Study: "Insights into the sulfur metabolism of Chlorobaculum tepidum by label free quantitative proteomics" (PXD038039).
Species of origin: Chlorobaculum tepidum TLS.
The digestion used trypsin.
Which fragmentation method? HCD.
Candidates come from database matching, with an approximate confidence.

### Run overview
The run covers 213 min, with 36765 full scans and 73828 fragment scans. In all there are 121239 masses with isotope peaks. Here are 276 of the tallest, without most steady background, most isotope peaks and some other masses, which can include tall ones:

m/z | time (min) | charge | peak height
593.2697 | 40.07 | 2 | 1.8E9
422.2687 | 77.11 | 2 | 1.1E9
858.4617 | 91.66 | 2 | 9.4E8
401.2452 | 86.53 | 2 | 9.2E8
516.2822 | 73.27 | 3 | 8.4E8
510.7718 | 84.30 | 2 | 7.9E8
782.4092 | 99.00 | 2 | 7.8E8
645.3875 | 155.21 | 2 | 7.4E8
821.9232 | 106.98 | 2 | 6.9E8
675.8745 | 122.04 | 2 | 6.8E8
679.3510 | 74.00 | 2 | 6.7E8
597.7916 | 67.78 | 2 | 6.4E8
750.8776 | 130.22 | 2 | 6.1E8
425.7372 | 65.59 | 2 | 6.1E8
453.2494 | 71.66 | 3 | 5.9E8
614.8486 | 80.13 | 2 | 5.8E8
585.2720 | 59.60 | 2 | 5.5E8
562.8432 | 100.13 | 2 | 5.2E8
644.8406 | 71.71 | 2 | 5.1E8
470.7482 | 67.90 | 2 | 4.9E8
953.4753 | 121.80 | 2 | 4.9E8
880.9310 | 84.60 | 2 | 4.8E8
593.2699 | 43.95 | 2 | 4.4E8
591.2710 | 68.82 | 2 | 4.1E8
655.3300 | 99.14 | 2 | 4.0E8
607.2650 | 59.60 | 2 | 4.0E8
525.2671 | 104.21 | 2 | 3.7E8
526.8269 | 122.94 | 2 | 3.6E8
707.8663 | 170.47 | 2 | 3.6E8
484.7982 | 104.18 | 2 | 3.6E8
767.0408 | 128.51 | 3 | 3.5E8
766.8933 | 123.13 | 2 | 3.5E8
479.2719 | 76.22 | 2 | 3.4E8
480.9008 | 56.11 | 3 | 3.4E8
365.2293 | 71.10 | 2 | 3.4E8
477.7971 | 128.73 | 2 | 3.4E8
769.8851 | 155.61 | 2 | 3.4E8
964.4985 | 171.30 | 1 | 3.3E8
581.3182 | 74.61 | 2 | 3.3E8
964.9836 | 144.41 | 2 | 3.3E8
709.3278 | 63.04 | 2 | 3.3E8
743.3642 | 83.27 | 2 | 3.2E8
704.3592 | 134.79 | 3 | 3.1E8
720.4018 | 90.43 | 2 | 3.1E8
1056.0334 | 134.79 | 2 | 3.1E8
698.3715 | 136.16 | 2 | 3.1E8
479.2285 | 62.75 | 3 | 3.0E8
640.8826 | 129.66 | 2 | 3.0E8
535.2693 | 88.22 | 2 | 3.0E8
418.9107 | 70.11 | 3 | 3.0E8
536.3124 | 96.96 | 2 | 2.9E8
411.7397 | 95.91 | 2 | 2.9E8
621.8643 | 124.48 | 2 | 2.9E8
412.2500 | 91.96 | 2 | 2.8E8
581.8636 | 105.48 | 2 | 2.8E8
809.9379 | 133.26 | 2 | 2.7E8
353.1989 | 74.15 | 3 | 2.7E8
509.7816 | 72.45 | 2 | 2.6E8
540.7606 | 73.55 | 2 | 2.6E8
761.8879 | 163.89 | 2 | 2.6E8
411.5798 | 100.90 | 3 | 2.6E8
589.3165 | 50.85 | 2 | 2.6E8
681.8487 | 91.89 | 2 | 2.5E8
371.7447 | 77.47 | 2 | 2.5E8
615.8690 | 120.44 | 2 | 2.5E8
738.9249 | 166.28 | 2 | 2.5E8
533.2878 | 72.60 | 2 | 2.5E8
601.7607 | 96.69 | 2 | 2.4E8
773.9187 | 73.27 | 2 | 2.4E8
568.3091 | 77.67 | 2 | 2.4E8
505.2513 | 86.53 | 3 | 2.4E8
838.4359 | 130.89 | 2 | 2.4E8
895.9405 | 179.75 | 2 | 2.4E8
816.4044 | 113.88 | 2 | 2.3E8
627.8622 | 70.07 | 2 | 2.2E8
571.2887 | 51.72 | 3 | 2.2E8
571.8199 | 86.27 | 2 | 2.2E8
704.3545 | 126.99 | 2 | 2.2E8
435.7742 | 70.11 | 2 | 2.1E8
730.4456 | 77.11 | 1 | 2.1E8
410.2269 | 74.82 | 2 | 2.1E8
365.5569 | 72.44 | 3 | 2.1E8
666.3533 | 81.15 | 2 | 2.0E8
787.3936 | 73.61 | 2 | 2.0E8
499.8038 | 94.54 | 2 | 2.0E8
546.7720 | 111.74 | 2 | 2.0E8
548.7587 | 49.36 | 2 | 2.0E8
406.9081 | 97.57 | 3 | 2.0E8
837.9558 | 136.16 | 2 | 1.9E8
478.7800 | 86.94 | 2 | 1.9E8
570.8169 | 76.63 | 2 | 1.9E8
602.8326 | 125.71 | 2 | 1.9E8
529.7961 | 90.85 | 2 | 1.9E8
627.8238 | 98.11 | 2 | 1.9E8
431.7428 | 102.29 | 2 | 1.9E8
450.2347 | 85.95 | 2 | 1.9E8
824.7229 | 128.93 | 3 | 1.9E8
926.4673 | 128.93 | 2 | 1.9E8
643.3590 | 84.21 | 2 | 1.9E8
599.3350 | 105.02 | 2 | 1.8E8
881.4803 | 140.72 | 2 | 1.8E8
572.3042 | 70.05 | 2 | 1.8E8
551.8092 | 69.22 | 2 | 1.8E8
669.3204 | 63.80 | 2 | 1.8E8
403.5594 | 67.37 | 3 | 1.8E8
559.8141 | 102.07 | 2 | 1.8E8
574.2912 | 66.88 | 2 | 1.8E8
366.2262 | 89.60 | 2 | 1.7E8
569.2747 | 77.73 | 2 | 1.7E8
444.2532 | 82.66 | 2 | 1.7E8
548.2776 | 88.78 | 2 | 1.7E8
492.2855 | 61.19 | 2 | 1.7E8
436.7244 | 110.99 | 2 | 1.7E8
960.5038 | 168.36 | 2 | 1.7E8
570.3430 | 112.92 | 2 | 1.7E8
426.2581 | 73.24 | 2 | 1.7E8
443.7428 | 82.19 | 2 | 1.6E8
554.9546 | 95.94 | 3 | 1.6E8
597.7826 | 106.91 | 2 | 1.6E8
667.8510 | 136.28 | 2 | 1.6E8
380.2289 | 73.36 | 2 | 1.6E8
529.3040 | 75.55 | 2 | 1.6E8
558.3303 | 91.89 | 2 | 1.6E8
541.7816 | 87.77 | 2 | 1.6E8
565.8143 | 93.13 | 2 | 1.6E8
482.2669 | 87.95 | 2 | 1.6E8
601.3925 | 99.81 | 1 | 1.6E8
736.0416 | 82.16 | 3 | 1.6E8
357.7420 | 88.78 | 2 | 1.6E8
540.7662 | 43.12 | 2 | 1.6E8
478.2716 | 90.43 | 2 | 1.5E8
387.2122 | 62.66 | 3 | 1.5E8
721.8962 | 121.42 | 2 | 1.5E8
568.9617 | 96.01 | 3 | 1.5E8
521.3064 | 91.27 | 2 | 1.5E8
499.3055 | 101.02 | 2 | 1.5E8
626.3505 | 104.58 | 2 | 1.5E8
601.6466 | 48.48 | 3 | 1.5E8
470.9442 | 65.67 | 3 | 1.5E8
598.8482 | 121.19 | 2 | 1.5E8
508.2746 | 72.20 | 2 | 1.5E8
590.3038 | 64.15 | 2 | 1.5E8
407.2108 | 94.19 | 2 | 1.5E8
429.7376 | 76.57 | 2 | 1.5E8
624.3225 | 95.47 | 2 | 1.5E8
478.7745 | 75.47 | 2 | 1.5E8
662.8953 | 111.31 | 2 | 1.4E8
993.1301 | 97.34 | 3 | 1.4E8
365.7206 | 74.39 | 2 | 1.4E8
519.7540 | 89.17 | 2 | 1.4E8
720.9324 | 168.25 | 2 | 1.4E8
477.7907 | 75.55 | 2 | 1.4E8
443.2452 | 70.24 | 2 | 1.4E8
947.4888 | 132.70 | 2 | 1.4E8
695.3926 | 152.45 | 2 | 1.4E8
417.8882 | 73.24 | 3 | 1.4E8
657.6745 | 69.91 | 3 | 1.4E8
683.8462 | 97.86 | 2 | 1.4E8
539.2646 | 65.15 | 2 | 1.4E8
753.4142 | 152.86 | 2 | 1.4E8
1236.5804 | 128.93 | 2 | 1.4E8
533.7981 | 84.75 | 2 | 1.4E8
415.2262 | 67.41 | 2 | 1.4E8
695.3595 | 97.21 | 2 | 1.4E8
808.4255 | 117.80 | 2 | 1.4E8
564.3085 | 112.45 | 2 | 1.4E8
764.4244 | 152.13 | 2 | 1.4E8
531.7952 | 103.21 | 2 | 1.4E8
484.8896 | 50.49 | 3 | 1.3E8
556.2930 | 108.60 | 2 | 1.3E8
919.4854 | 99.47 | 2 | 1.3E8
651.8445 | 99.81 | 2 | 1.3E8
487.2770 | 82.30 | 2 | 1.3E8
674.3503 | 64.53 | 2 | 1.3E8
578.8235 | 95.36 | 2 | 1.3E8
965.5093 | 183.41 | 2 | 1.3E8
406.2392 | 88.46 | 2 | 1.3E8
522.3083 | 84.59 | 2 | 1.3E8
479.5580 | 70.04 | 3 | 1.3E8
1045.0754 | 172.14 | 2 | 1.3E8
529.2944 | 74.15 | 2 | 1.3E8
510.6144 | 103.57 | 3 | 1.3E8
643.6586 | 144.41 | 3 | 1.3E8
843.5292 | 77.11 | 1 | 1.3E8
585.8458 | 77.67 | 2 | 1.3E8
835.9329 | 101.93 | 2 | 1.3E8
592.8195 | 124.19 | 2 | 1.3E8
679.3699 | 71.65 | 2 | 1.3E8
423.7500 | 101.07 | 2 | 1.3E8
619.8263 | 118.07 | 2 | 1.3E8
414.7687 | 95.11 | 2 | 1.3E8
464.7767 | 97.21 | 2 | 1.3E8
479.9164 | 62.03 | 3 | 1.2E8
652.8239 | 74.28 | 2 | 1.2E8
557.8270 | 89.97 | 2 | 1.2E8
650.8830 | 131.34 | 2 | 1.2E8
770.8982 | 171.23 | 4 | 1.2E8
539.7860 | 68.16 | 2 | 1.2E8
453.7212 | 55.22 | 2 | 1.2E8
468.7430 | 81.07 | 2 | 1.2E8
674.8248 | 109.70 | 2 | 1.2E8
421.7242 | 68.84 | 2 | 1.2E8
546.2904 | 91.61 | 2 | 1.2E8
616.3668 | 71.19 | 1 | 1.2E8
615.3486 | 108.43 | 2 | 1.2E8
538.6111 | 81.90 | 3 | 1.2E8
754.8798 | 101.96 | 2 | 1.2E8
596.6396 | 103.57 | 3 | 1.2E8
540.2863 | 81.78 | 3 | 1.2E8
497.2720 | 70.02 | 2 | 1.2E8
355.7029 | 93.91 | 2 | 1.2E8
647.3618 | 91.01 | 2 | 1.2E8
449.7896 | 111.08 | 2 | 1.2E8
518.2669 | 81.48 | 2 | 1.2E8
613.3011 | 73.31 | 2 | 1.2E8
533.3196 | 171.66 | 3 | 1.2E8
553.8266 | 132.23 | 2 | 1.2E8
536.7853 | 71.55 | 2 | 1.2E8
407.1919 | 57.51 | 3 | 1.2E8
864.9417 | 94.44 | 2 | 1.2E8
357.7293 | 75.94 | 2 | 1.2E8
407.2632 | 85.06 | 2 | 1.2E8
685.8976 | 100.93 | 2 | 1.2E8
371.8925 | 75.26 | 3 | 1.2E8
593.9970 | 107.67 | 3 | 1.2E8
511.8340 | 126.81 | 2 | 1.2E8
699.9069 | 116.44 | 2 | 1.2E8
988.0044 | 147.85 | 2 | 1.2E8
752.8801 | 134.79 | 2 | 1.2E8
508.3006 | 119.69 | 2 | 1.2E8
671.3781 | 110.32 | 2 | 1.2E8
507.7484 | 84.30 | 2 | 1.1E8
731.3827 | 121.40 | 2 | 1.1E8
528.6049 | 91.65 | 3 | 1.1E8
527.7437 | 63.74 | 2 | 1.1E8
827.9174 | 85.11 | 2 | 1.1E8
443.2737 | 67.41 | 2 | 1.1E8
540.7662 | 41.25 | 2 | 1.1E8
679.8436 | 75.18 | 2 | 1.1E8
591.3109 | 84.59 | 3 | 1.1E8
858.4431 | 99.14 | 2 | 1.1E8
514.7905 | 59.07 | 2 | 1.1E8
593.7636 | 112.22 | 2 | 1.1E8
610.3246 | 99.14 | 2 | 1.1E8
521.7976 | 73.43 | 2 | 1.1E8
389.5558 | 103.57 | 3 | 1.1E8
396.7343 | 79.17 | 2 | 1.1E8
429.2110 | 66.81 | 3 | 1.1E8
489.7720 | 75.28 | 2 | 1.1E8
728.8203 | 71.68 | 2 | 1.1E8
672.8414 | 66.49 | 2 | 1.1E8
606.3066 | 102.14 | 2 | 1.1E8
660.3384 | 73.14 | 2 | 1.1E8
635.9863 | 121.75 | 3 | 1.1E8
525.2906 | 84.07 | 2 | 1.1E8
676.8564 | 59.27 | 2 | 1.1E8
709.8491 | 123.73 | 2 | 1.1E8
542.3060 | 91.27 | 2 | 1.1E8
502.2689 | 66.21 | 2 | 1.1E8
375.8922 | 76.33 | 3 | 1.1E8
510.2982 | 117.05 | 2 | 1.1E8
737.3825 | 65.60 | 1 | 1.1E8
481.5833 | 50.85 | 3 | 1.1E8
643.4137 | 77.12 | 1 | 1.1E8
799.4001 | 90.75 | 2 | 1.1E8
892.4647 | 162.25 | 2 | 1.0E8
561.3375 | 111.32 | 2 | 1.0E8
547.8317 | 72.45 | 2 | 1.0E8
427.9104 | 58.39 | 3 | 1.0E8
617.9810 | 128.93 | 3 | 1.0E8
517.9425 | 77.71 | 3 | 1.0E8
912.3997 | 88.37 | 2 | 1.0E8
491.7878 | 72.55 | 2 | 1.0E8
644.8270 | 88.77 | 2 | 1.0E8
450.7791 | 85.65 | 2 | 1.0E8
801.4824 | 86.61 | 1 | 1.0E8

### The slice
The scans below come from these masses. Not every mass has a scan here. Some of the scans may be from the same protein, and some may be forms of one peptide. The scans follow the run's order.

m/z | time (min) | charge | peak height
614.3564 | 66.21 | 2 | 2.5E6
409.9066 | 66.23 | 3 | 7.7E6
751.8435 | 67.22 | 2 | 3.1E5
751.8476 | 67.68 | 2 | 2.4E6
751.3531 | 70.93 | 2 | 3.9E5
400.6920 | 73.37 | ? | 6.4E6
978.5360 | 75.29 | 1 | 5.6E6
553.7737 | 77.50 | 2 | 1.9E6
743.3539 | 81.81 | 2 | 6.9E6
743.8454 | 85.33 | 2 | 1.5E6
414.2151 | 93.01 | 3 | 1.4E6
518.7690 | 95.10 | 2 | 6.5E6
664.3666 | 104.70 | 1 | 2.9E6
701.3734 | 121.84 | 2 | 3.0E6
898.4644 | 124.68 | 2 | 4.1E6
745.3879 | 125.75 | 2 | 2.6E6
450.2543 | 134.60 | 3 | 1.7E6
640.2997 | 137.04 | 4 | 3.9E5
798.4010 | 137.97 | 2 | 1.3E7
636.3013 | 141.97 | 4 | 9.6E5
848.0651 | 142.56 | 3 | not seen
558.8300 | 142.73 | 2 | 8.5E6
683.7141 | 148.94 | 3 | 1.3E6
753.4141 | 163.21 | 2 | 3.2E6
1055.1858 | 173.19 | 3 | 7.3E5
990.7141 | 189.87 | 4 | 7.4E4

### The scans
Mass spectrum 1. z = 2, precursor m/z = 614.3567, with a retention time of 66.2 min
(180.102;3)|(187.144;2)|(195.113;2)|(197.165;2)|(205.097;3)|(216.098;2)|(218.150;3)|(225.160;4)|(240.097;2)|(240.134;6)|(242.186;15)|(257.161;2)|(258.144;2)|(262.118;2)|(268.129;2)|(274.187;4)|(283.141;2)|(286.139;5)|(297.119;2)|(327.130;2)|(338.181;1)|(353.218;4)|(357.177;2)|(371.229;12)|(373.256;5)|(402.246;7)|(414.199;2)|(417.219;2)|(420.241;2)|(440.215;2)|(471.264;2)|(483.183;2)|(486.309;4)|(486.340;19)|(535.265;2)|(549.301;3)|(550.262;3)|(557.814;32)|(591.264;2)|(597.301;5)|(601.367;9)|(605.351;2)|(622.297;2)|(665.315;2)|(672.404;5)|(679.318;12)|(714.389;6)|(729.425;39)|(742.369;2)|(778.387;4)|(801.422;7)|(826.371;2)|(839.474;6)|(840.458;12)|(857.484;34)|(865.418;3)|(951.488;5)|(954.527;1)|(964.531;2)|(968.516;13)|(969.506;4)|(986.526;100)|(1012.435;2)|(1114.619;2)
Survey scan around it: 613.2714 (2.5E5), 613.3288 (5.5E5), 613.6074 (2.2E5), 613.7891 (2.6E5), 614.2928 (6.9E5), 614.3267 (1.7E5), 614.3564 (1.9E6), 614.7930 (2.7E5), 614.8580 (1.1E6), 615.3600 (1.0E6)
Fragment assignments: 274.19 [y2], 373.26 [y3], 486.34 [y4], 601.37 [y5], 672.40 [y6], 729.43 [y7], 857.48 [y8], 986.53 [y9], 1114.62 [y10], 557.81 [y10++], 242.19 [b2], 371.23 [b3], 742.37 [b7], 954.53 [b9], 257.16 [y2-NH3], 839.47 [y8-H2O], 840.46 [y8-NH3], 420.24 [y8-H2O++], 968.52 [y9-H2O], 969.51 [y9-NH3], 549.30 [y10-NH3++], 225.16 [b2-NH3], 353.22 [b3-H2O], 605.35 [p-H2O++], 240.13 [int(KE-H2O)], 258.14 [int(KE)], 357.18 [int(GADI)]
Best match: LKEQGADIVVR (99%)
From: Hydrolase, haloacid dehalogenase-like family (CT1315, Q8KCU5)

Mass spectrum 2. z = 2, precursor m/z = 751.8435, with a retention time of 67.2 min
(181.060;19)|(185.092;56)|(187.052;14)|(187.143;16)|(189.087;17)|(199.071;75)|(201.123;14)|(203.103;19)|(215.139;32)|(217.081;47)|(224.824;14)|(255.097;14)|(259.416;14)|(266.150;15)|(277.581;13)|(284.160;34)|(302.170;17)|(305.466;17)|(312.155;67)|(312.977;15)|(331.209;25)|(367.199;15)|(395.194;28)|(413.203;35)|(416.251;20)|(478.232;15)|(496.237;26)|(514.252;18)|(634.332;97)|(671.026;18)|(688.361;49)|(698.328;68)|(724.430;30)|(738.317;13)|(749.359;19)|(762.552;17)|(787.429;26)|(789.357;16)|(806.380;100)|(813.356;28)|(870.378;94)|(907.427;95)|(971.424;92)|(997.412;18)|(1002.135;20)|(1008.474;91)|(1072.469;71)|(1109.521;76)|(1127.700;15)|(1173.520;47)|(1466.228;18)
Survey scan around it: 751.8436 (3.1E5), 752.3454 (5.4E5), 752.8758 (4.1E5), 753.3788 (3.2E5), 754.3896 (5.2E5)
Fragment assignments: 331.21 [y3], 698.33 [y6], 813.36 [y7], 870.38 [y8], 971.42 [y9], 1072.47 [y10], 1173.52 [y11], 217.08 [b2], 634.33 [y6-CH4SO], 749.36 [y7-CH4SO], 806.38 [y8-CH4SO], 907.43 [y9-CH4SO], 1008.47 [y10-CH4SO], 1109.52 [y11-CH4SO], 199.07 [b2-H2O], 312.16 [b3-H2O], 413.20 [b4-H2O], 514.25 [b5-H2O], 189.09 [a2], 302.17 [a3]
Best match: ESLTTTGN[+0.9840]GYM[+15.9949]GVR (99%)
From: Hydrolase, haloacid dehalogenase-like family (CT1315, Q8KCU5)

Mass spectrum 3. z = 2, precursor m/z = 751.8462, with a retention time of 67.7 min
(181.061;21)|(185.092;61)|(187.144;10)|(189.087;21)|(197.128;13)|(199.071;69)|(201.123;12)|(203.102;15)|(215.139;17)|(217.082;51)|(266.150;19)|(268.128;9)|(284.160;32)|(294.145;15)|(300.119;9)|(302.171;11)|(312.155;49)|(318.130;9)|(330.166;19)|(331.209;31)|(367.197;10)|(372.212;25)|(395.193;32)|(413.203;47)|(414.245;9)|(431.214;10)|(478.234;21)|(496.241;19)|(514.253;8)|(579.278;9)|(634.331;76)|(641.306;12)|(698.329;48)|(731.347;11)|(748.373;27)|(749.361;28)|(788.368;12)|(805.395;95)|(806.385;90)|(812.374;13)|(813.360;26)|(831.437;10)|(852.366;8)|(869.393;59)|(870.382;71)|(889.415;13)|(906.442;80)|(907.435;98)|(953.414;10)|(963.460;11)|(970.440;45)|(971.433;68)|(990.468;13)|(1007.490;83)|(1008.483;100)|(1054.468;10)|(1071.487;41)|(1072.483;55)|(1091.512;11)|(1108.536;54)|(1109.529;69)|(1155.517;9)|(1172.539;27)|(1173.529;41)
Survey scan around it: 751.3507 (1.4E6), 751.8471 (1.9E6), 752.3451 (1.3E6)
The same precursor as scan 2. Shared peaks include that scan's b2, y3, y6, y7, y8, y9, y10 and y11.
Fragment assignments: 331.21 [y3], 641.31 [y5], 698.33 [y6], 813.36 [y7], 870.38 [y8], 971.43 [y9], 1072.48 [y10], 1173.53 [y11], 217.08 [b2], 330.17 [b3], 431.21 [b4], 414.25 [y4-CH4SO], 634.33 [y6-CH4SO], 749.36 [y7-CH4SO], 806.39 [y8-CH4SO], 907.44 [y9-CH4SO], 953.41 [y9-H2O], 1008.48 [y10-CH4SO], 1054.47 [y10-H2O], 1109.53 [y11-CH4SO], 1155.52 [y11-H2O], 199.07 [b2-H2O], 312.16 [b3-H2O], 413.20 [b4-H2O], 514.25 [b5-H2O], 189.09 [a2], 302.17 [a3]
Best match: ESLTTTGN[+0.9840]GYM[+15.9949]GVR (75%) / ESLTTTGNGYM[+15.9949]GVR at M+1 (15%)
Deamidation and a 13C precursor both add about 1 Da.
From: Hydrolase, haloacid dehalogenase-like family (CT1315, Q8KCU5)

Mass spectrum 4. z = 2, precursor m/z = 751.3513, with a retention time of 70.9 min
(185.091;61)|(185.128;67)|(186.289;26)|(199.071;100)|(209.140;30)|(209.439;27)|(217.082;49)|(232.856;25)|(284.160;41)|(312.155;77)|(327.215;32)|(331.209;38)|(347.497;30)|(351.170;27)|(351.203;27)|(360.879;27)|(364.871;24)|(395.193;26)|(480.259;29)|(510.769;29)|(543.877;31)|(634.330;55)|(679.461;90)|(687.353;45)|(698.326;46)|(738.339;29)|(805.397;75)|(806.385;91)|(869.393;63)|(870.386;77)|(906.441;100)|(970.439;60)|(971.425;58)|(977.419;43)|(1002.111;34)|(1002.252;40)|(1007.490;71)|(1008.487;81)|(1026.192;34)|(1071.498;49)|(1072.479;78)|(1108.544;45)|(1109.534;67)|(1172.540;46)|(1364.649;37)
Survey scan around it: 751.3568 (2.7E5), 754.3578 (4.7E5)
Against scan 2, the neutral mass is about 0.98 Da lighter. The peaks in common include scan 2's b2, y3 and y6. Shifted by that mass: that scan's y8 to 869.39, y9 to 970.44, y10 to 1071.50, y11 to 1172.54.
Fragment assignments: 331.21 [y3], 698.33 [y6], 869.39 [y8], 970.44 [y9], 1071.50 [y10], 1172.54 [y11], 217.08 [b2], 634.33 [y6-CH4SO], 805.40 [y8-CH4SO], 906.44 [y9-CH4SO], 1007.49 [y10-CH4SO], 1108.54 [y11-CH4SO], 199.07 [b2-H2O], 312.16 [b3-H2O], 1008.49 [y10-CH4SO isotope]
Best match: ESLTTTGNGYM[+15.9949]GVR (99%)
From: Hydrolase, haloacid dehalogenase-like family (CT1315, Q8KCU5)

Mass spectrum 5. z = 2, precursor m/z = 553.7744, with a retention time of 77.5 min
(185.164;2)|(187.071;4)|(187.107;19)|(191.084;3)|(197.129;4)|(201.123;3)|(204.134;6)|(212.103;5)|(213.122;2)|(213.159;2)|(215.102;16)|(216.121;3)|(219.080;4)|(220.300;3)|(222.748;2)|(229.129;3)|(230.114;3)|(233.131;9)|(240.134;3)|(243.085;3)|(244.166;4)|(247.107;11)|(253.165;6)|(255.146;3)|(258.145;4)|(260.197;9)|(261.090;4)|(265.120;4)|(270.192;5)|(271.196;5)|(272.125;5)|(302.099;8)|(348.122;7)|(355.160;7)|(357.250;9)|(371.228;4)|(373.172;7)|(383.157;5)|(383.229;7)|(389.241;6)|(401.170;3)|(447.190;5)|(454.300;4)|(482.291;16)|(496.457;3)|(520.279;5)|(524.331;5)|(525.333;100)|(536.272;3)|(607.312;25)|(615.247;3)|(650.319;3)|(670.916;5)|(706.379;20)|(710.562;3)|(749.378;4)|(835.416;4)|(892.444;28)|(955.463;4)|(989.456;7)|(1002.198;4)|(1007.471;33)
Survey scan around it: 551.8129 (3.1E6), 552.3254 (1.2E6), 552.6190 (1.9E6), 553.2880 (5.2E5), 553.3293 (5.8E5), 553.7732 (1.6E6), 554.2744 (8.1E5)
Fragment assignments: 260.20 [y2], 389.24 [y3], 520.28 [y4], 607.31 [y5], 706.38 [y6], 835.42 [y7], 892.44 [y8], 1007.47 [y9], 215.10 [b2], 272.13 [b3], 401.17 [b4], 371.23 [y3-H2O], 989.46 [y9-H2O], 383.16 [b4-H2O], 187.11 [a2], 373.17 [a4], 302.10 [int(DGE)], 348.12 [int(SME)], 447.19 [int(EVSM)]
Best match: VDGEVSMELK (99%)
From: Hydrolase, haloacid dehalogenase-like family (CT1315, Q8KCU5)

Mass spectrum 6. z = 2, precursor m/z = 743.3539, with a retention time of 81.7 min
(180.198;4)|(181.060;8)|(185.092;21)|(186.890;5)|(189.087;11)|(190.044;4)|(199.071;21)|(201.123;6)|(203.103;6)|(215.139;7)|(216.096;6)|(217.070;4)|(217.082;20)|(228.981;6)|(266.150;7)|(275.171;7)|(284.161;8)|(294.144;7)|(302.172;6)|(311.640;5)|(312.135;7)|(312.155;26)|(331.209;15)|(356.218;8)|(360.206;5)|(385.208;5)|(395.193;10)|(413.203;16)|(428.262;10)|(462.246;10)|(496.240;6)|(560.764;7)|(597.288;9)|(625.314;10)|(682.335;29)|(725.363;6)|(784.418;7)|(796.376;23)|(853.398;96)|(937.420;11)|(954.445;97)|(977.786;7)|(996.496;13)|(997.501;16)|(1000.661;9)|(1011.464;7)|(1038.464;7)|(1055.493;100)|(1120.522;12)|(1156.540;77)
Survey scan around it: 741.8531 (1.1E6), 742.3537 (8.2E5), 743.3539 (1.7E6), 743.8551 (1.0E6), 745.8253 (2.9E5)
Relative to scan 4, the neutral mass is about 15.99 Da lighter. Shared peaks include scan 4's b2 and y3. Moved by the same mass: scan 4's y6 to 682.34, y8 to 853.40, y9 to 954.45, y10 to 1055.49, y11 to 1156.54.
Fragment assignments: 331.21 [y3], 462.25 [y4], 625.31 [y5], 682.34 [y6], 796.38 [y7], 853.40 [y8], 954.45 [y9], 1055.49 [y10], 1156.54 [y11], 217.08 [b2], 937.42 [y9-NH3], 1038.46 [y10-NH3], 199.07 [b2-H2O], 312.16 [b3-H2O], 413.20 [b4-H2O], 189.09 [a2], 302.17 [a3], 185.09 [int(TT-H2O)], 201.12 [int(SL)], 203.10 [int(TT)], 215.14 [int(LT)]
Best match: ESLTTTGNGYMGVR (99%)
From: Hydrolase, haloacid dehalogenase-like family (CT1315, Q8KCU5)

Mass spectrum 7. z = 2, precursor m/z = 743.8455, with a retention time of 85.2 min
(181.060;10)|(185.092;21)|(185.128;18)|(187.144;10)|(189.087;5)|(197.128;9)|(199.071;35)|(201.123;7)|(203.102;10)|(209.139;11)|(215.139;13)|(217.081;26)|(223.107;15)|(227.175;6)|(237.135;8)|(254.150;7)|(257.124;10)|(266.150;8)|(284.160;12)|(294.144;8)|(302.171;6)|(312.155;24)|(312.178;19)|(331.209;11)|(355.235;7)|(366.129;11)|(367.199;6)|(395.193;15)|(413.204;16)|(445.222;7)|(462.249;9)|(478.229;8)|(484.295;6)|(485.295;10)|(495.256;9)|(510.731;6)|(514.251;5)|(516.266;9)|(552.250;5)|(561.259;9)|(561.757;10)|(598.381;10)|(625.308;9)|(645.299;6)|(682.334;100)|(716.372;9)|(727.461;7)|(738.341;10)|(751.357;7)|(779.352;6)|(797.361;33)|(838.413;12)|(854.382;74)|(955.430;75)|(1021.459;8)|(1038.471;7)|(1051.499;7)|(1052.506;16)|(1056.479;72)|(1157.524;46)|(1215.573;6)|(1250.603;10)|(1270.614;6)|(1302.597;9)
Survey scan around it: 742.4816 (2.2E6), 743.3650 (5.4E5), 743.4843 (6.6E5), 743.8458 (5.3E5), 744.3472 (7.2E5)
Against scan 6, this peptide measures about 0.98 Da heavier. Recurring here: that scan's b2, y3, y4, y5 and y6. Shifted by that mass: scan 6's y7 to 797.36, y8 to 854.38, y9 to 955.43, y10 to 1056.48, y11 to 1157.52.
Fragment assignments: 331.21 [y3], 462.25 [y4], 625.31 [y5], 682.33 [y6], 797.36 [y7], 854.38 [y8], 955.43 [y9], 1056.48 [y10], 1157.52 [y11], 1270.61 [y12], 217.08 [b2], 445.22 [y4-NH3], 1038.47 [y10-H2O], 199.07 [b2-H2O], 312.16 [b3-H2O], 413.20 [b4-H2O], 514.25 [b5-H2O], 189.09 [a2], 302.17 [a3], 185.09 [int(TT-H2O)], 187.14 [int(LT-CO)], 197.13 [int(LT-H2O)], 201.12 [int(SL)], 203.10 [int(TT)], 215.14 [int(LT)]
Best match: ESLTTTGN[+0.9840]GYMGVR (99%)
From: Hydrolase, haloacid dehalogenase-like family (CT1315, Q8KCU5)

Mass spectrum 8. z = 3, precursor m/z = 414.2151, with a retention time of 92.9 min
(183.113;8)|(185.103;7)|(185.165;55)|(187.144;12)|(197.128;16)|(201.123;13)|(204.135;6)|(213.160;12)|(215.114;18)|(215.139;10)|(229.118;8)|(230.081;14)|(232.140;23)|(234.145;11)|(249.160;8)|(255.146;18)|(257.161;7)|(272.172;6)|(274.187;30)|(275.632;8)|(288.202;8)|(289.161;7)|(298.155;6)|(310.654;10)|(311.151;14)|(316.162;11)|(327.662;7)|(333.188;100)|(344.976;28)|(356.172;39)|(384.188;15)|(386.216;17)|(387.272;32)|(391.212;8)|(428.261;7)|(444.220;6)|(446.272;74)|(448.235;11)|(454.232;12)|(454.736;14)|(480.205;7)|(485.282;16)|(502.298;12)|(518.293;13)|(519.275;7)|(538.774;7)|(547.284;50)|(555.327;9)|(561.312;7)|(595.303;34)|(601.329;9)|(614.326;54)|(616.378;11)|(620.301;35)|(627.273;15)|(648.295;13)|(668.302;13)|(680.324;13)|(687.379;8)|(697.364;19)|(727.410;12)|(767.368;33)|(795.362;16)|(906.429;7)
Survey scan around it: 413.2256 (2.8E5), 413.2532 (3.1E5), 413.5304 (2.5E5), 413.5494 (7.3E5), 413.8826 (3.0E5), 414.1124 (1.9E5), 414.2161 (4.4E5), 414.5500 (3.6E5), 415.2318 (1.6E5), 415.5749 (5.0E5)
Fragment assignments: nothing assigned
Best match: no confident match

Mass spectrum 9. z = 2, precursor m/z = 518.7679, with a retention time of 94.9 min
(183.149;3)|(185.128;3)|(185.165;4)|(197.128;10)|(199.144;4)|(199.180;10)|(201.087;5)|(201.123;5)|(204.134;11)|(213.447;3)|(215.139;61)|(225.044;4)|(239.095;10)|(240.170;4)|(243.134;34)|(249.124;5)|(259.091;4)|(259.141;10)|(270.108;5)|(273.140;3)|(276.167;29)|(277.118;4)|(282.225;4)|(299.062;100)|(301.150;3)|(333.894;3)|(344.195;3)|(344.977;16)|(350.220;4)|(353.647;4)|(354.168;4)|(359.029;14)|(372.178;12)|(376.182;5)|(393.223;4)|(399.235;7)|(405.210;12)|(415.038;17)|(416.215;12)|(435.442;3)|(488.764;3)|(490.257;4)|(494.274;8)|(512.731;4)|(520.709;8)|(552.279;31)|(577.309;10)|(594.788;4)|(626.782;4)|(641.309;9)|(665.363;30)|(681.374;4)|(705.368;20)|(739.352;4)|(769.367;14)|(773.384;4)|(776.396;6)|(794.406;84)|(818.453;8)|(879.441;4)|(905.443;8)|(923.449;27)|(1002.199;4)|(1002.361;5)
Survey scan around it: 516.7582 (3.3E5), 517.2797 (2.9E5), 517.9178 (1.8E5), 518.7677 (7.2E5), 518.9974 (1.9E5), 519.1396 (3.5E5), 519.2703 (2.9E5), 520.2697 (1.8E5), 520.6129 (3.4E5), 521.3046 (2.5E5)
Fragment assignments: 276.17 [y2], 405.21 [y3], 552.28 [y4], 665.36 [y5], 794.41 [y6], 923.45 [y7], 243.13 [b2], 372.18 [b3], 259.14 [y2-NH3], 776.40 [y6-H2O], 905.44 [y7-H2O], 354.17 [b3-H2O], 215.14 [a2], 249.12 [int(FE-CO)], 259.09 [int(EE)], 277.12 [int(FE)]
Best match: LEELFETR (99%)
From: Hydrolase, haloacid dehalogenase-like family (CT1315, Q8KCU5)

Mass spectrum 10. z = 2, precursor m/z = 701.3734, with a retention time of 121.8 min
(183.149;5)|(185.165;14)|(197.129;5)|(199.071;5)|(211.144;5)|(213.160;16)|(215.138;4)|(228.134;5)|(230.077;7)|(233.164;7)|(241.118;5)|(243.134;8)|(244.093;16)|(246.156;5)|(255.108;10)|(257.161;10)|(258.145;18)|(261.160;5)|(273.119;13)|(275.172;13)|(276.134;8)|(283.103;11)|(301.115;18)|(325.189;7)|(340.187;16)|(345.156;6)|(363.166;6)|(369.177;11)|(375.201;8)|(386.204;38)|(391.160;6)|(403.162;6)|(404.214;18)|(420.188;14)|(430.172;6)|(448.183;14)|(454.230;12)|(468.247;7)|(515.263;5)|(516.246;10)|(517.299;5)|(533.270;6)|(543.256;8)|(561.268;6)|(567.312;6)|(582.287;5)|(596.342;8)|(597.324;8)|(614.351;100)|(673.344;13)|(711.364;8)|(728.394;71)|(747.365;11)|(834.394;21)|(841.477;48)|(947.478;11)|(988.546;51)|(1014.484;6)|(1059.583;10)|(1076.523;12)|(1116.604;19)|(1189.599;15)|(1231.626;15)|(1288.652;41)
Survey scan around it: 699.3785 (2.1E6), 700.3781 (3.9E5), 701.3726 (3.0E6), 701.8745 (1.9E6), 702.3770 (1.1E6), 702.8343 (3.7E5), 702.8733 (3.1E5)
Fragment assignments: 275.17 [y2], 404.21 [y3], 517.30 [y4], 614.35 [y5], 728.39 [y6], 841.48 [y7], 988.55 [y8], 1059.58 [y9], 1116.60 [y10], 1231.63 [y11], 1288.65 [y12], 561.27 [b6], 257.16 [y2-H2O], 386.20 [y3-H2O], 596.34 [y5-H2O], 597.32 [y5-NH3], 711.36 [y6-NH3], 543.26 [b6-H2O], 258.15 [a3], 533.27 [a6], 183.15 [int(PL-CO)], 211.14 [int(PL)], 215.14 [int(LE-CO)], 228.13 [int(IN)], 230.08 [int(GN[+0.9840]G)], 233.16 [int(FI-CO)], 243.13 [int(LE)], 244.09 [int(N[+0.9840]GA)], 261.16 [int(FI)], 276.13 [int(GAF)], 301.12 [int(GN[+0.9840]GA)], 325.19 [int(INP)], 340.19 [int(PLE)], 375.20 [int(FIN)], 391.16 [int(N[+0.9840]GAF)], 454.23 [int(NPLE)], 468.25 [int(PLEQ)]
Best match: IGN[+0.9840]GAFINPLEQK (99%)
From: Hydrolase, haloacid dehalogenase-like family (CT1315, Q8KCU5)

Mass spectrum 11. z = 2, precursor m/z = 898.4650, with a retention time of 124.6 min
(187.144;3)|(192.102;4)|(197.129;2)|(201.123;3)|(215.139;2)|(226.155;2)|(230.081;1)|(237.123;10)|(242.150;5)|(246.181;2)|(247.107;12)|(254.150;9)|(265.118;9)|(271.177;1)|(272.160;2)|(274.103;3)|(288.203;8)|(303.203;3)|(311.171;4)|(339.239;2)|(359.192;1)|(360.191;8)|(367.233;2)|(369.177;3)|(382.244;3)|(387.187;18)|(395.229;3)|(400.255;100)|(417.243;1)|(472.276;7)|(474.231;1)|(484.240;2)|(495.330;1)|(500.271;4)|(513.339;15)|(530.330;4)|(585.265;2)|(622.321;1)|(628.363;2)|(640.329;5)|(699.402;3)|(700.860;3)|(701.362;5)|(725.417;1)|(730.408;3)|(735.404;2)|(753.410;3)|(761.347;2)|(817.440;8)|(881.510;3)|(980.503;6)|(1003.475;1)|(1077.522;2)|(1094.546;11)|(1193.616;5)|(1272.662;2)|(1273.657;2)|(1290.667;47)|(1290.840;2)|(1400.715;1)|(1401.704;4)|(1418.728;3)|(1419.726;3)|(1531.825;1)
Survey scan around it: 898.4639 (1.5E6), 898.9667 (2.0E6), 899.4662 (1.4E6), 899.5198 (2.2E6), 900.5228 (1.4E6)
Fragment assignments: 288.20 [y2], 417.24 [y3], 530.33 [y4], 730.41 [y6], 817.44 [y7], 980.50 [y8], 1094.55 [y9], 1193.62 [y10], 1290.67 [y11], 1418.73 [y12], 265.12 [b2], 271.18 [y2-NH3], 1077.52 [y9-NH3], 1272.66 [y11-H2O], 1400.72 [y12-H2O], 1401.70 [y12-NH3], 700.86 [y12-H2O++], 247.11 [b2-H2O], 360.19 [b3-H2O], 237.12 [a2], 311.17 [int(PVN)], 474.23 [int(PVNY)], 701.36 [y12-H2O++ isotope], 1273.66 [y11-H2O isotope], 1419.73 [y12 isotope]
Best match: YTIQPVNYSAEIEIR (99%)
From: Hydrolase, haloacid dehalogenase-like family (CT1315, Q8KCU5)

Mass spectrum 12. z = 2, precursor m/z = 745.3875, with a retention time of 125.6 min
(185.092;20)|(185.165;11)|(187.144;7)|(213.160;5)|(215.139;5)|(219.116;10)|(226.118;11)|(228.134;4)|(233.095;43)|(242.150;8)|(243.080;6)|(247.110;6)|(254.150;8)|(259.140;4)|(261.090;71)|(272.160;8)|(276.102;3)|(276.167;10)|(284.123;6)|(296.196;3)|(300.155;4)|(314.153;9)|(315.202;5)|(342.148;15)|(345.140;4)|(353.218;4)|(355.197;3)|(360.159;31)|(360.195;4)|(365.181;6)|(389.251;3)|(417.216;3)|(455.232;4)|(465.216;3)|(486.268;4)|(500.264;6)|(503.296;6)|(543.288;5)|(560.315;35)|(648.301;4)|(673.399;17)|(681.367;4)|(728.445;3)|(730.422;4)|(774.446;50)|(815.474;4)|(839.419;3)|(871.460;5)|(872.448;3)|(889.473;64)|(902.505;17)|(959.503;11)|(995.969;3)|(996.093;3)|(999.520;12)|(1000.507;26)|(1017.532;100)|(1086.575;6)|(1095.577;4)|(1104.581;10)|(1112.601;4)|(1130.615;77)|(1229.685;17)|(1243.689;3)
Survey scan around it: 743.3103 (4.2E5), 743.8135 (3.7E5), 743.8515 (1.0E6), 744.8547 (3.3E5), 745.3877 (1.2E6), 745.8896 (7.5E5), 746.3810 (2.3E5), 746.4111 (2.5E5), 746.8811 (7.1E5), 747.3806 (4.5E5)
Fragment assignments: 276.17 [y2], 389.25 [y3], 503.30 [y4], 560.32 [y5], 673.40 [y6], 774.45 [y7], 889.47 [y8], 1017.53 [y9], 1130.62 [y10], 1229.69 [y11], 261.09 [b2], 360.16 [b3], 259.14 [y2-NH3], 486.27 [y4-NH3], 543.29 [y5-NH3], 871.46 [y8-H2O], 872.45 [y8-NH3], 999.52 [y9-H2O], 1000.51 [y9-NH3], 500.26 [y9-H2O++], 1112.60 [y10-H2O], 243.08 [b2-H2O], 342.15 [b3-H2O], 455.23 [b4-H2O], 233.10 [a2], 185.17 [int(VI-CO)], 187.14 [int(TL-CO)], 213.16 [int(VI)], 215.14 [int(TL)], 228.13 [int(NI)], 242.15 [int(IQ)], 254.15 [int(TLG-H2O)], 272.16 [int(TLG)], 345.14 [int(QDT)]
Best match: EMVIQDTLGNITR (99%)
From: Hydrolase, haloacid dehalogenase-like family (CT1315, Q8KCU5)

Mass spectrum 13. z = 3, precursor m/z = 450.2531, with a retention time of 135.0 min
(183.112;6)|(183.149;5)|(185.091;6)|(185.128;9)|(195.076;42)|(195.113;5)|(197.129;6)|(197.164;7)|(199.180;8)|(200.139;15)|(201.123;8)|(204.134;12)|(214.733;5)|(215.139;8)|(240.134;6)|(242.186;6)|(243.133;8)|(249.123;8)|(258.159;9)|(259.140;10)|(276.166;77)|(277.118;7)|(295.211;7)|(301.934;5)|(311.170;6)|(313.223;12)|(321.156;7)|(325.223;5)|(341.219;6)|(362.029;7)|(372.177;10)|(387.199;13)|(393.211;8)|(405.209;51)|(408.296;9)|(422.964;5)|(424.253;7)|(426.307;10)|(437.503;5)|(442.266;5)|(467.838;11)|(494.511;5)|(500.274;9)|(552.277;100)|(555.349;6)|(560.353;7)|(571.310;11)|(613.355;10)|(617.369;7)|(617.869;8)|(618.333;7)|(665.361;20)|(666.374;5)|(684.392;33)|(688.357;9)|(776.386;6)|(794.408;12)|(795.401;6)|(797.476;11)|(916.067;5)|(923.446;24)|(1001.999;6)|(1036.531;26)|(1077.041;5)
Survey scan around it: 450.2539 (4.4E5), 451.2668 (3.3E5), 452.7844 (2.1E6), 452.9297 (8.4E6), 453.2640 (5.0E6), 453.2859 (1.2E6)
Compared with scan 9, this peptide measures about 312.22 Da heavier. Recurring here: scan 9's y2, y3, y4, y5, y6 and y7. Moved by the same mass: that scan's b2 to 555.35 (b5 here), b3 to 684.39 (b6 here).
Fragment assignments: 276.17 [y2], 405.21 [y3], 552.28 [y4], 665.36 [y5], 794.41 [y6], 923.45 [y7], 1036.53 [y8], 618.33 [y10++], 185.13 [b2], 313.22 [b3], 426.31 [b4], 555.35 [b5], 684.39 [b6], 797.48 [b7], 258.16 [y2-H2O], 259.14 [y2-NH3], 387.20 [y3-H2O], 776.39 [y6-H2O], 295.21 [b3-H2O], 408.30 [b4-H2O], 200.14 [int(AK)], 215.14 [int(LE-CO)], 242.19 [int(KL)], 243.13 [int(LE)], 249.12 [int(FE-CO)], 277.12 [int(FE)], 372.18 [int(LEE)], 442.27 [int(AKLE)], 500.27 [int(KLEE)]
Best match: LAKLEELFETR (99%)
From: Hydrolase, haloacid dehalogenase-like family (CT1315, Q8KCU5)

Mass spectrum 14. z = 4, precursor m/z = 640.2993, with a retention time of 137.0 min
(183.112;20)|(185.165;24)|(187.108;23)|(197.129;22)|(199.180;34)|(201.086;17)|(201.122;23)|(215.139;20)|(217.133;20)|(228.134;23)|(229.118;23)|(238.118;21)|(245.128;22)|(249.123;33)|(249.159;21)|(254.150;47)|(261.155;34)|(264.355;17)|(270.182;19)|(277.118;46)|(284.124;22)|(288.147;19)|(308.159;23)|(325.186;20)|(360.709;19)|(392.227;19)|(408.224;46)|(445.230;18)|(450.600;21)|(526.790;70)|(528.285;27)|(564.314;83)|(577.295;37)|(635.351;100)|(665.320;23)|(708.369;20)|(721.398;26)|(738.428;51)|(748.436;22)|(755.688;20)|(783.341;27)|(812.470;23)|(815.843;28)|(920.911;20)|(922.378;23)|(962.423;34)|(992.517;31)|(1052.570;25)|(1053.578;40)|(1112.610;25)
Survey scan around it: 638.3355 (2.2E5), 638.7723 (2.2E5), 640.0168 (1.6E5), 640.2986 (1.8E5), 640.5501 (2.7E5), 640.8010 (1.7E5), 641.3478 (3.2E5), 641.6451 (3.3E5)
Fragment assignments: 261.16 [y2], 408.22 [y3], 254.15 [y4++], 564.31 [y5], 635.35 [y6], 748.44 [y7], 962.42 [b18++], 228.13 [int(AGV)]
Best match: GAFESGM[+15.9949]TSAHHYPGTYLAGVFNK (90%)
From: Hydrolase, haloacid dehalogenase-like family (CT1315, Q8KCU5)

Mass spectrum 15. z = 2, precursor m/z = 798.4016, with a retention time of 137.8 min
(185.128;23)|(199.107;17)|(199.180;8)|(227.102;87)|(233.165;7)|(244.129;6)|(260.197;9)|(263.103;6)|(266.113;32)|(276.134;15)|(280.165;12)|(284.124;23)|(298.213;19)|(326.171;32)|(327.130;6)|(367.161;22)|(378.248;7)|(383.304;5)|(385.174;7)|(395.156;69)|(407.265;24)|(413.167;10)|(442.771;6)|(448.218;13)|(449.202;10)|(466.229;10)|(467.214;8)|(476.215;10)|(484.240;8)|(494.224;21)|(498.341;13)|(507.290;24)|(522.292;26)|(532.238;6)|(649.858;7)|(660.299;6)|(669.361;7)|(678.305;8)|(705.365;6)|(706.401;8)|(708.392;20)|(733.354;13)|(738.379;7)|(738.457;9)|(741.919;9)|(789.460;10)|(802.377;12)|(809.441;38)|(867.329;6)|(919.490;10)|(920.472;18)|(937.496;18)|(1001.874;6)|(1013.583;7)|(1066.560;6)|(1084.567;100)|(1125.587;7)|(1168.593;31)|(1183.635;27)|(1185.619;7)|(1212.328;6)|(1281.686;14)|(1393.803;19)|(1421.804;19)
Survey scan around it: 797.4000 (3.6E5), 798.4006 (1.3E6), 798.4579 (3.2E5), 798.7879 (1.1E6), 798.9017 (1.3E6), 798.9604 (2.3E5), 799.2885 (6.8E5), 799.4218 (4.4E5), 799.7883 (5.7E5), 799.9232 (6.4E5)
Fragment assignments: 260.20 [y2], 407.27 [y3], 522.29 [y4], 708.39 [y6], 809.44 [y7], 937.50 [y8], 1084.57 [y9], 1183.64 [y10], 705.37 [y12++], 284.12 [b3], 413.17 [b4], 919.49 [y8-H2O], 920.47 [y8-NH3], 1066.56 [y9-H2O], 266.11 [b3-H2O], 395.16 [b4-H2O], 494.22 [b5-H2O], 385.17 [a4], 199.11 [int(PE-CO)], 227.10 [int(PE)], 263.10 [int(DF)], 276.13 [int(FQ)], 326.17 [int(PEV)], 449.20 [int(SVDF)]
Best match: EGPEVFQTSVDFIK (99%)
From: Hydrolase, haloacid dehalogenase-like family (CT1315, Q8KCU5)

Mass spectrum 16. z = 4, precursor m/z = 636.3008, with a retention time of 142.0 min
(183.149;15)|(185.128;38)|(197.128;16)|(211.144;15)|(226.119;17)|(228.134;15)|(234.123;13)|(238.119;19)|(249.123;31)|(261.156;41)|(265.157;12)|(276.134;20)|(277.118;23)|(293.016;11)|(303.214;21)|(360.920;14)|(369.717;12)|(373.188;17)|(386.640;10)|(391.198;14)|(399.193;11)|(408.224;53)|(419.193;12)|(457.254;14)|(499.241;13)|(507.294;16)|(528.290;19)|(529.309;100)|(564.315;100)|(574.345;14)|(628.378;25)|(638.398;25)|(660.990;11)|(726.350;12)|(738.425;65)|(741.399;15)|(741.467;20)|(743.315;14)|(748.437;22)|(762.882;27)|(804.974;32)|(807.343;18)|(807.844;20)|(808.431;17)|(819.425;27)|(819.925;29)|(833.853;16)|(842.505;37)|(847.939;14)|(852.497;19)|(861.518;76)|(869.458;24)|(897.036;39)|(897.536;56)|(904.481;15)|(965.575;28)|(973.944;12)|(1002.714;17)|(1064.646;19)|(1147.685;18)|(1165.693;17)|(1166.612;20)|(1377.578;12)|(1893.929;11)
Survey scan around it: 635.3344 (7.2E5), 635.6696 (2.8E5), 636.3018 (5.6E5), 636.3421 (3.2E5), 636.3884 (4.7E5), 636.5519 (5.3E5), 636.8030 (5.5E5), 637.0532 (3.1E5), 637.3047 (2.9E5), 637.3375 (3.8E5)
Compared with scan 14, the neutral mass is about 15.99 Da lighter. The peaks in common include scan 14's y2, y3, y5 and y7.
Fragment assignments: 261.16 [y2], 408.22 [y3], 507.29 [y4], 564.32 [y5], 748.44 [y7], 1166.61 [y11], 276.13 [b3], 391.20 [y3-NH3], 807.34 [b16-H2O++], 807.84 [b16-H2O++ isotope]
Best match: GAFESGMTSAHHYPGTYLAGVFNK (90%)
From: Hydrolase, haloacid dehalogenase-like family (CT1315, Q8KCU5)

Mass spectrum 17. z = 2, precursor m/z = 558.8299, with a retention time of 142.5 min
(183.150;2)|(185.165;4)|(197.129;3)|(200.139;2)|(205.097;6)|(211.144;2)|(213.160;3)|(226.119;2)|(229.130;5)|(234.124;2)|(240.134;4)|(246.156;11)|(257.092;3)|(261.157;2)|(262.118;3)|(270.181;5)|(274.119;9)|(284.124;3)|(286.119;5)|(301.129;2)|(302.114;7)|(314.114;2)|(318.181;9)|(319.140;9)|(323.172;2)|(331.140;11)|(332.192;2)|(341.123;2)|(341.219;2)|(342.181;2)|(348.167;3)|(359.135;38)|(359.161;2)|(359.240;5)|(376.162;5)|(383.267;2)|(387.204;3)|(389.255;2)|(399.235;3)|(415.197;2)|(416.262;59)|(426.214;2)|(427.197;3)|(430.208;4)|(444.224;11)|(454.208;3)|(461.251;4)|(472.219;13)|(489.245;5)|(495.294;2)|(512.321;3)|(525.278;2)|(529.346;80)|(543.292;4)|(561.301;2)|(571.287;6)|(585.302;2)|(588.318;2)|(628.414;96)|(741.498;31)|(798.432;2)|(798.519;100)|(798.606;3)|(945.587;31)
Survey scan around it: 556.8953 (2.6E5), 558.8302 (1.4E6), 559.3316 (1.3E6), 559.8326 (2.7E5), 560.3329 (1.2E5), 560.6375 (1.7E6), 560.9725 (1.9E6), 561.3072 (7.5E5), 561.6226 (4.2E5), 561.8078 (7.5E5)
Fragment assignments: 246.16 [y2], 359.24 [y3], 416.26 [y4], 529.35 [y5], 628.41 [y6], 741.50 [y7], 798.52 [y8], 945.59 [y9], 319.14 [b3], 376.16 [b4], 489.25 [b5], 588.32 [b6], 229.13 [y2-NH3], 399.24 [y4-NH3], 512.32 [y5-NH3], 301.13 [b3-H2O], 302.11 [b3-NH3], 359.14 [b4-NH3], 472.22 [b5-NH3], 571.29 [b6-NH3], 348.17 [a4], 461.25 [a5], 185.17 [int(LV-CO)], 205.10 [int(FG)], 213.16 [int(LV)], 234.12 [int(NF-CO)], 262.12 [int(NF)], 270.18 [int(GLV)], 318.18 [int(FGL)], 383.27 [int(GLVL)]
Best match: GNFGLVLGIAR (99%)
From: Hydrolase, haloacid dehalogenase-like family (CT1315, Q8KCU5)

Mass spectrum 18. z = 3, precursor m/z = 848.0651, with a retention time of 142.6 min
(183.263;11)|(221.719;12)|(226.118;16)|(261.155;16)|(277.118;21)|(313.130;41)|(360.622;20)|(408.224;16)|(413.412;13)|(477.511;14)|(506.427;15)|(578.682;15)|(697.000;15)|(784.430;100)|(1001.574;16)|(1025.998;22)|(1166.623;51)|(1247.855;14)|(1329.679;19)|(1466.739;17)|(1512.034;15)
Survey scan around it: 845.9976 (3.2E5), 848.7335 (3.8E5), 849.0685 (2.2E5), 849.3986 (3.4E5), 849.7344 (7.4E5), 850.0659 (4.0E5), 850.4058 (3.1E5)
Same neutral mass as scan 16, in a different charge state. Shared peaks include that scan's y2, y3 and y11.
Fragment assignments: 261.16 [y2], 408.22 [y3], 1166.62 [y11], 1329.68 [y12], 1466.74 [y13], 1026.00 [y19++]
Best match: GAFESGMTSAHHYPGTYLAGVFNK (90%)
From: Hydrolase, haloacid dehalogenase-like family (CT1315, Q8KCU5)

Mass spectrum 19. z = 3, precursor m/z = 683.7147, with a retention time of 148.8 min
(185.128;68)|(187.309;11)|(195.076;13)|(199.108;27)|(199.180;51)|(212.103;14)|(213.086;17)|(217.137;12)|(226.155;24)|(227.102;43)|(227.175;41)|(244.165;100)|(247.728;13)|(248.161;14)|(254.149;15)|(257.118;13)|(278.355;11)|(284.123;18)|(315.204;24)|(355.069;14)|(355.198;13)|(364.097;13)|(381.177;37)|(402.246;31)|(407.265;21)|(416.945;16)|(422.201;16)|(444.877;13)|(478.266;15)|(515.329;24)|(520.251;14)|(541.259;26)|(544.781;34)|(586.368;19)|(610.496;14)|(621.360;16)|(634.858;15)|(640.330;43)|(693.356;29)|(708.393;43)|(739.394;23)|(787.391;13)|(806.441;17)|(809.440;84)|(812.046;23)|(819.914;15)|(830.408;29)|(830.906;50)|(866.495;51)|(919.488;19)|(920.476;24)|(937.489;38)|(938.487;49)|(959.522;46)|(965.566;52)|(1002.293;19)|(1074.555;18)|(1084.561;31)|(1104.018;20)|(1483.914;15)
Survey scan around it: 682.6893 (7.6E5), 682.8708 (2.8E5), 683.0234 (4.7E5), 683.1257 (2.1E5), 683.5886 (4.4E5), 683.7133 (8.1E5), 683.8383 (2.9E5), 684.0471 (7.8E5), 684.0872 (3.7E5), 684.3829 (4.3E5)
Relative to scan 15, this peptide measures about 453.33 Da heavier. Recurring here: that scan's y3, y6, y7 and y9. Shifted by that mass: scan 15's b4 to 866.50 (b8 here).
Fragment assignments: 407.27 [y3], 621.36 [y5], 708.39 [y6], 809.44 [y7], 1084.56 [y9], 227.18 [b2], 866.50 [b8], 965.57 [b9], 919.49 [y8-H2O], 920.48 [y8-NH3], 959.52 [y17-H2O++], 199.18 [a2], 284.12 [int(EGP)]
Best match: ILVKEGPEVFQTSVDFIK (90%)
From: Hydrolase, haloacid dehalogenase-like family (CT1315, Q8KCU5)

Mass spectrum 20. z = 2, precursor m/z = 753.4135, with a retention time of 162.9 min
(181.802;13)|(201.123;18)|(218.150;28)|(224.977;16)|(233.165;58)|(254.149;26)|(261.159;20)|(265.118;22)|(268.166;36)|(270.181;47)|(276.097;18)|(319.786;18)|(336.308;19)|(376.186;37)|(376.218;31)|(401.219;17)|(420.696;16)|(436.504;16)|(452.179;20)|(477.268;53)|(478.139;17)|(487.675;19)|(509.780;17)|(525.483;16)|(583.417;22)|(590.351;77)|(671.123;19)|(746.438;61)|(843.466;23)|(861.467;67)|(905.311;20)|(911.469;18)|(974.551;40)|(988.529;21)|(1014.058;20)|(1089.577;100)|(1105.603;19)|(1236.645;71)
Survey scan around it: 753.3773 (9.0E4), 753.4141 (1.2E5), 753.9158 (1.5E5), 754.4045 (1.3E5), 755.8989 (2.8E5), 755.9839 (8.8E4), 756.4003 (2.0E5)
Fragment assignments: 218.15 [y2], 376.22 [y4], 477.27 [y5], 590.35 [y6], 746.44 [y8], 861.47 [y9], 974.55 [y10], 1089.58 [y11], 1236.65 [y12], 270.18 [b3], 201.12 [y2-NH3], 233.17 [int(IF-CO)], 261.16 [int(IF)], 376.19 [int(IFD)]
Best match: GVIFDLDGVITGTAK (99%)
From: Hydrolase, haloacid dehalogenase-like family (CT1315, Q8KCU5)

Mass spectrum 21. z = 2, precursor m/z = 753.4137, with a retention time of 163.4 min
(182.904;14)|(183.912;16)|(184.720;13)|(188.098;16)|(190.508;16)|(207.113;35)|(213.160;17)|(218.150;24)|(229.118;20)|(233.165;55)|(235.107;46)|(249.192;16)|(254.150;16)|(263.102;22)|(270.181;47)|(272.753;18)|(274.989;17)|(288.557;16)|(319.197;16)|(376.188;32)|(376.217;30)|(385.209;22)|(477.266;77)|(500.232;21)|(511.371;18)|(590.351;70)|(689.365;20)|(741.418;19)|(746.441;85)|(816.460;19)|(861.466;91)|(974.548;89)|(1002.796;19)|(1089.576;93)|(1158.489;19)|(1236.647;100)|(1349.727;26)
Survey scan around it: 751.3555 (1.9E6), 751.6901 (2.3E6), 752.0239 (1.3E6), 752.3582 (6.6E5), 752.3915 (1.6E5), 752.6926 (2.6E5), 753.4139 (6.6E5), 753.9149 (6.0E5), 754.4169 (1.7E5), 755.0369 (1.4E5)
Same precursor as scan 20. Recurring here: scan 20's y4, y5, y6, y8, y9, y10, y11 and y12.
Fragment assignments: 218.15 [y2], 319.20 [y3], 376.22 [y4], 477.27 [y5], 590.35 [y6], 746.44 [y8], 861.47 [y9], 974.55 [y10], 1089.58 [y11], 1236.65 [y12], 1349.73 [y13], 270.18 [b3], 213.16 [int(VI)], 229.12 [int(DL)], 235.11 [int(FD-CO)], 263.10 [int(FD)], 376.19 [int(IFD)], 385.21 [int(LDGV)]
Best match: GVIFDLDGVITGTAK (99%)
From: Hydrolase, haloacid dehalogenase-like family (CT1315, Q8KCU5)

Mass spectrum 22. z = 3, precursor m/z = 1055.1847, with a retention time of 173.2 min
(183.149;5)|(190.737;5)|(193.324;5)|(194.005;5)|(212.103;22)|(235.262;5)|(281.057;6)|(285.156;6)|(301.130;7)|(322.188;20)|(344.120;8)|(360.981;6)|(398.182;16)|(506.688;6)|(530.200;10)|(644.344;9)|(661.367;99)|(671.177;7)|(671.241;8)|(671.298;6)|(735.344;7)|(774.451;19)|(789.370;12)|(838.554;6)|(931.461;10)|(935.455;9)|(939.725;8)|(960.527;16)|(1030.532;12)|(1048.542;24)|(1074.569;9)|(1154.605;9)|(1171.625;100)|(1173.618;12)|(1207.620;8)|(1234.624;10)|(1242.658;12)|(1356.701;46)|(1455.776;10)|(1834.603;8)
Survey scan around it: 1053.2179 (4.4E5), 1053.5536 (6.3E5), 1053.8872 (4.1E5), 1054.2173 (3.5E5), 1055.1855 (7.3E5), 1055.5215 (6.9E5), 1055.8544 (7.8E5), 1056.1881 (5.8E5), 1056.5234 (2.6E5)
Fragment assignments: 322.19 [y2], 661.37 [y5], 774.45 [y6], 960.53 [y7], 1074.57 [y8], 1171.63 [y9], 1242.66 [y10], 1356.70 [y11], 1455.78 [y12], 1048.54 [b10], 1234.62 [b11], 789.37 [b14++], 644.34 [y5-NH3], 1154.61 [y9-NH3], 931.46 [b9-H2O], 1030.53 [b10-H2O], 183.15 [a2], 212.10 [int(PN)], 285.16 [int(VNA)], 301.13 [int(WN)], 344.12 [int(NND)], 398.18 [int(PNW)], 530.20 [int(WNND)]
Best match: LPSEVHGQTVWNNDMVNAPNWLPIEFR (90%)
From: Hydrolase, haloacid dehalogenase-like family (CT1315, Q8KCU5)

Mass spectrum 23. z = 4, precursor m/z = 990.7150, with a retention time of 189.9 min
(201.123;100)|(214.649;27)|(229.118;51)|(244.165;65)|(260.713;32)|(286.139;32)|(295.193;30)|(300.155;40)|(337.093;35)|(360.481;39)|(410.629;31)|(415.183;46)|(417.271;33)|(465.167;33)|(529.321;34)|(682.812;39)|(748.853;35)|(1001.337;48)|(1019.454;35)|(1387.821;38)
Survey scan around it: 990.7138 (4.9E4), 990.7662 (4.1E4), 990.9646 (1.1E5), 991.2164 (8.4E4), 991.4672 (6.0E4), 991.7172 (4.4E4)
Fragment assignments: 244.17 [y2], 1019.45 [y8], 229.12 [b2], 286.14 [b3], 415.18 [b4], 201.12 [a2], 300.16 [int(LGE)]
Best match: DLGEITIEEIDKWFDTGLEHEGWNLHYDSWSPK (60%)
From: Hydrolase, haloacid dehalogenase-like family (CT1315, Q8KCU5), if the peptide is right

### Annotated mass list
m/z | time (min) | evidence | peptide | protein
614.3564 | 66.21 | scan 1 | LKEQGADIVVR | Hydrolase, haloacid dehalogenase-like family (Q8KCU5)
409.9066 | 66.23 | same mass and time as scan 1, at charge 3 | LKEQGADIVVR | Hydrolase, haloacid dehalogenase-like family (Q8KCU5)
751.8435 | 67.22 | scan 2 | ESLTTTGN[+0.9840]GYM[+15.9949]GVR | Hydrolase, haloacid dehalogenase-like family (Q8KCU5)
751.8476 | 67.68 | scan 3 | ESLTTTGN[+0.9840]GYM[+15.9949]GVR (uncertain) | Hydrolase, haloacid dehalogenase-like family (Q8KCU5)
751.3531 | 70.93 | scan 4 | ESLTTTGNGYM[+15.9949]GVR | Hydrolase, haloacid dehalogenase-like family (Q8KCU5)
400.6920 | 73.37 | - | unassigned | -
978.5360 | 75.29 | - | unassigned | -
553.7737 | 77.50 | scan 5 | VDGEVSMELK | Hydrolase, haloacid dehalogenase-like family (Q8KCU5)
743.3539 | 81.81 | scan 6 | ESLTTTGNGYMGVR | Hydrolase, haloacid dehalogenase-like family (Q8KCU5)
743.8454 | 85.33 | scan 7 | ESLTTTGN[+0.9840]GYMGVR | Hydrolase, haloacid dehalogenase-like family (Q8KCU5)
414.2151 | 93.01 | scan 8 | unassigned | -
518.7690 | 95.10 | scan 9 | LEELFETR | Hydrolase, haloacid dehalogenase-like family (Q8KCU5)
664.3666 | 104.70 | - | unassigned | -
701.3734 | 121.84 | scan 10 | IGN[+0.9840]GAFINPLEQK | Hydrolase, haloacid dehalogenase-like family (Q8KCU5)
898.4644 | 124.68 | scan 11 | YTIQPVNYSAEIEIR | Hydrolase, haloacid dehalogenase-like family (Q8KCU5)
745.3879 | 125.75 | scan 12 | EMVIQDTLGNITR | Hydrolase, haloacid dehalogenase-like family (Q8KCU5)
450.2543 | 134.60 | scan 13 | LAKLEELFETR | Hydrolase, haloacid dehalogenase-like family (Q8KCU5)
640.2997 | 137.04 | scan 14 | GAFESGM[+15.9949]TSAHHYPGTYLAGVFNK | Hydrolase, haloacid dehalogenase-like family (Q8KCU5)
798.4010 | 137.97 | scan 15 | EGPEVFQTSVDFIK | Hydrolase, haloacid dehalogenase-like family (Q8KCU5)
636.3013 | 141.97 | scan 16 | GAFESGMTSAHHYPGTYLAGVFNK | Hydrolase, haloacid dehalogenase-like family (Q8KCU5)
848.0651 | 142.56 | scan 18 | GAFESGMTSAHHYPGTYLAGVFNK | Hydrolase, haloacid dehalogenase-like family (Q8KCU5)
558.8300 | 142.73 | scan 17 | GNFGLVLGIAR | Hydrolase, haloacid dehalogenase-like family (Q8KCU5)
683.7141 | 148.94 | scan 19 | ILVKEGPEVFQTSVDFIK | Hydrolase, haloacid dehalogenase-like family (Q8KCU5)
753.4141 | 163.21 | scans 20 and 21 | GVIFDLDGVITGTAK | Hydrolase, haloacid dehalogenase-like family (Q8KCU5)
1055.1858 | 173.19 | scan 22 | LPSEVHGQTVWNNDMVNAPNWLPIEFR | Hydrolase, haloacid dehalogenase-like family (Q8KCU5)
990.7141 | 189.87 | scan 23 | DLGEITIEEIDKWFDTGLEHEGWNLHYDSWSPK (uncertain) | Hydrolase, haloacid dehalogenase-like family (Q8KCU5), if the peptide is right

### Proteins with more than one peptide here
- Scans 1, 2, 3, 4, 5, 6, 7, 9, 10, 11, 12, 13, 14, 15, 16, 17, 18, 19, 20, 21 and 22: 14 peptides of Hydrolase, haloacid dehalogenase-like family (CT1315, Q8KCU5). These scans cover residues 7-21, 107-124, 148-168, 208-218, 225-235, 274-351, 369-381 and 400-414 of its 1057 residues. Scan 23 may belong here too.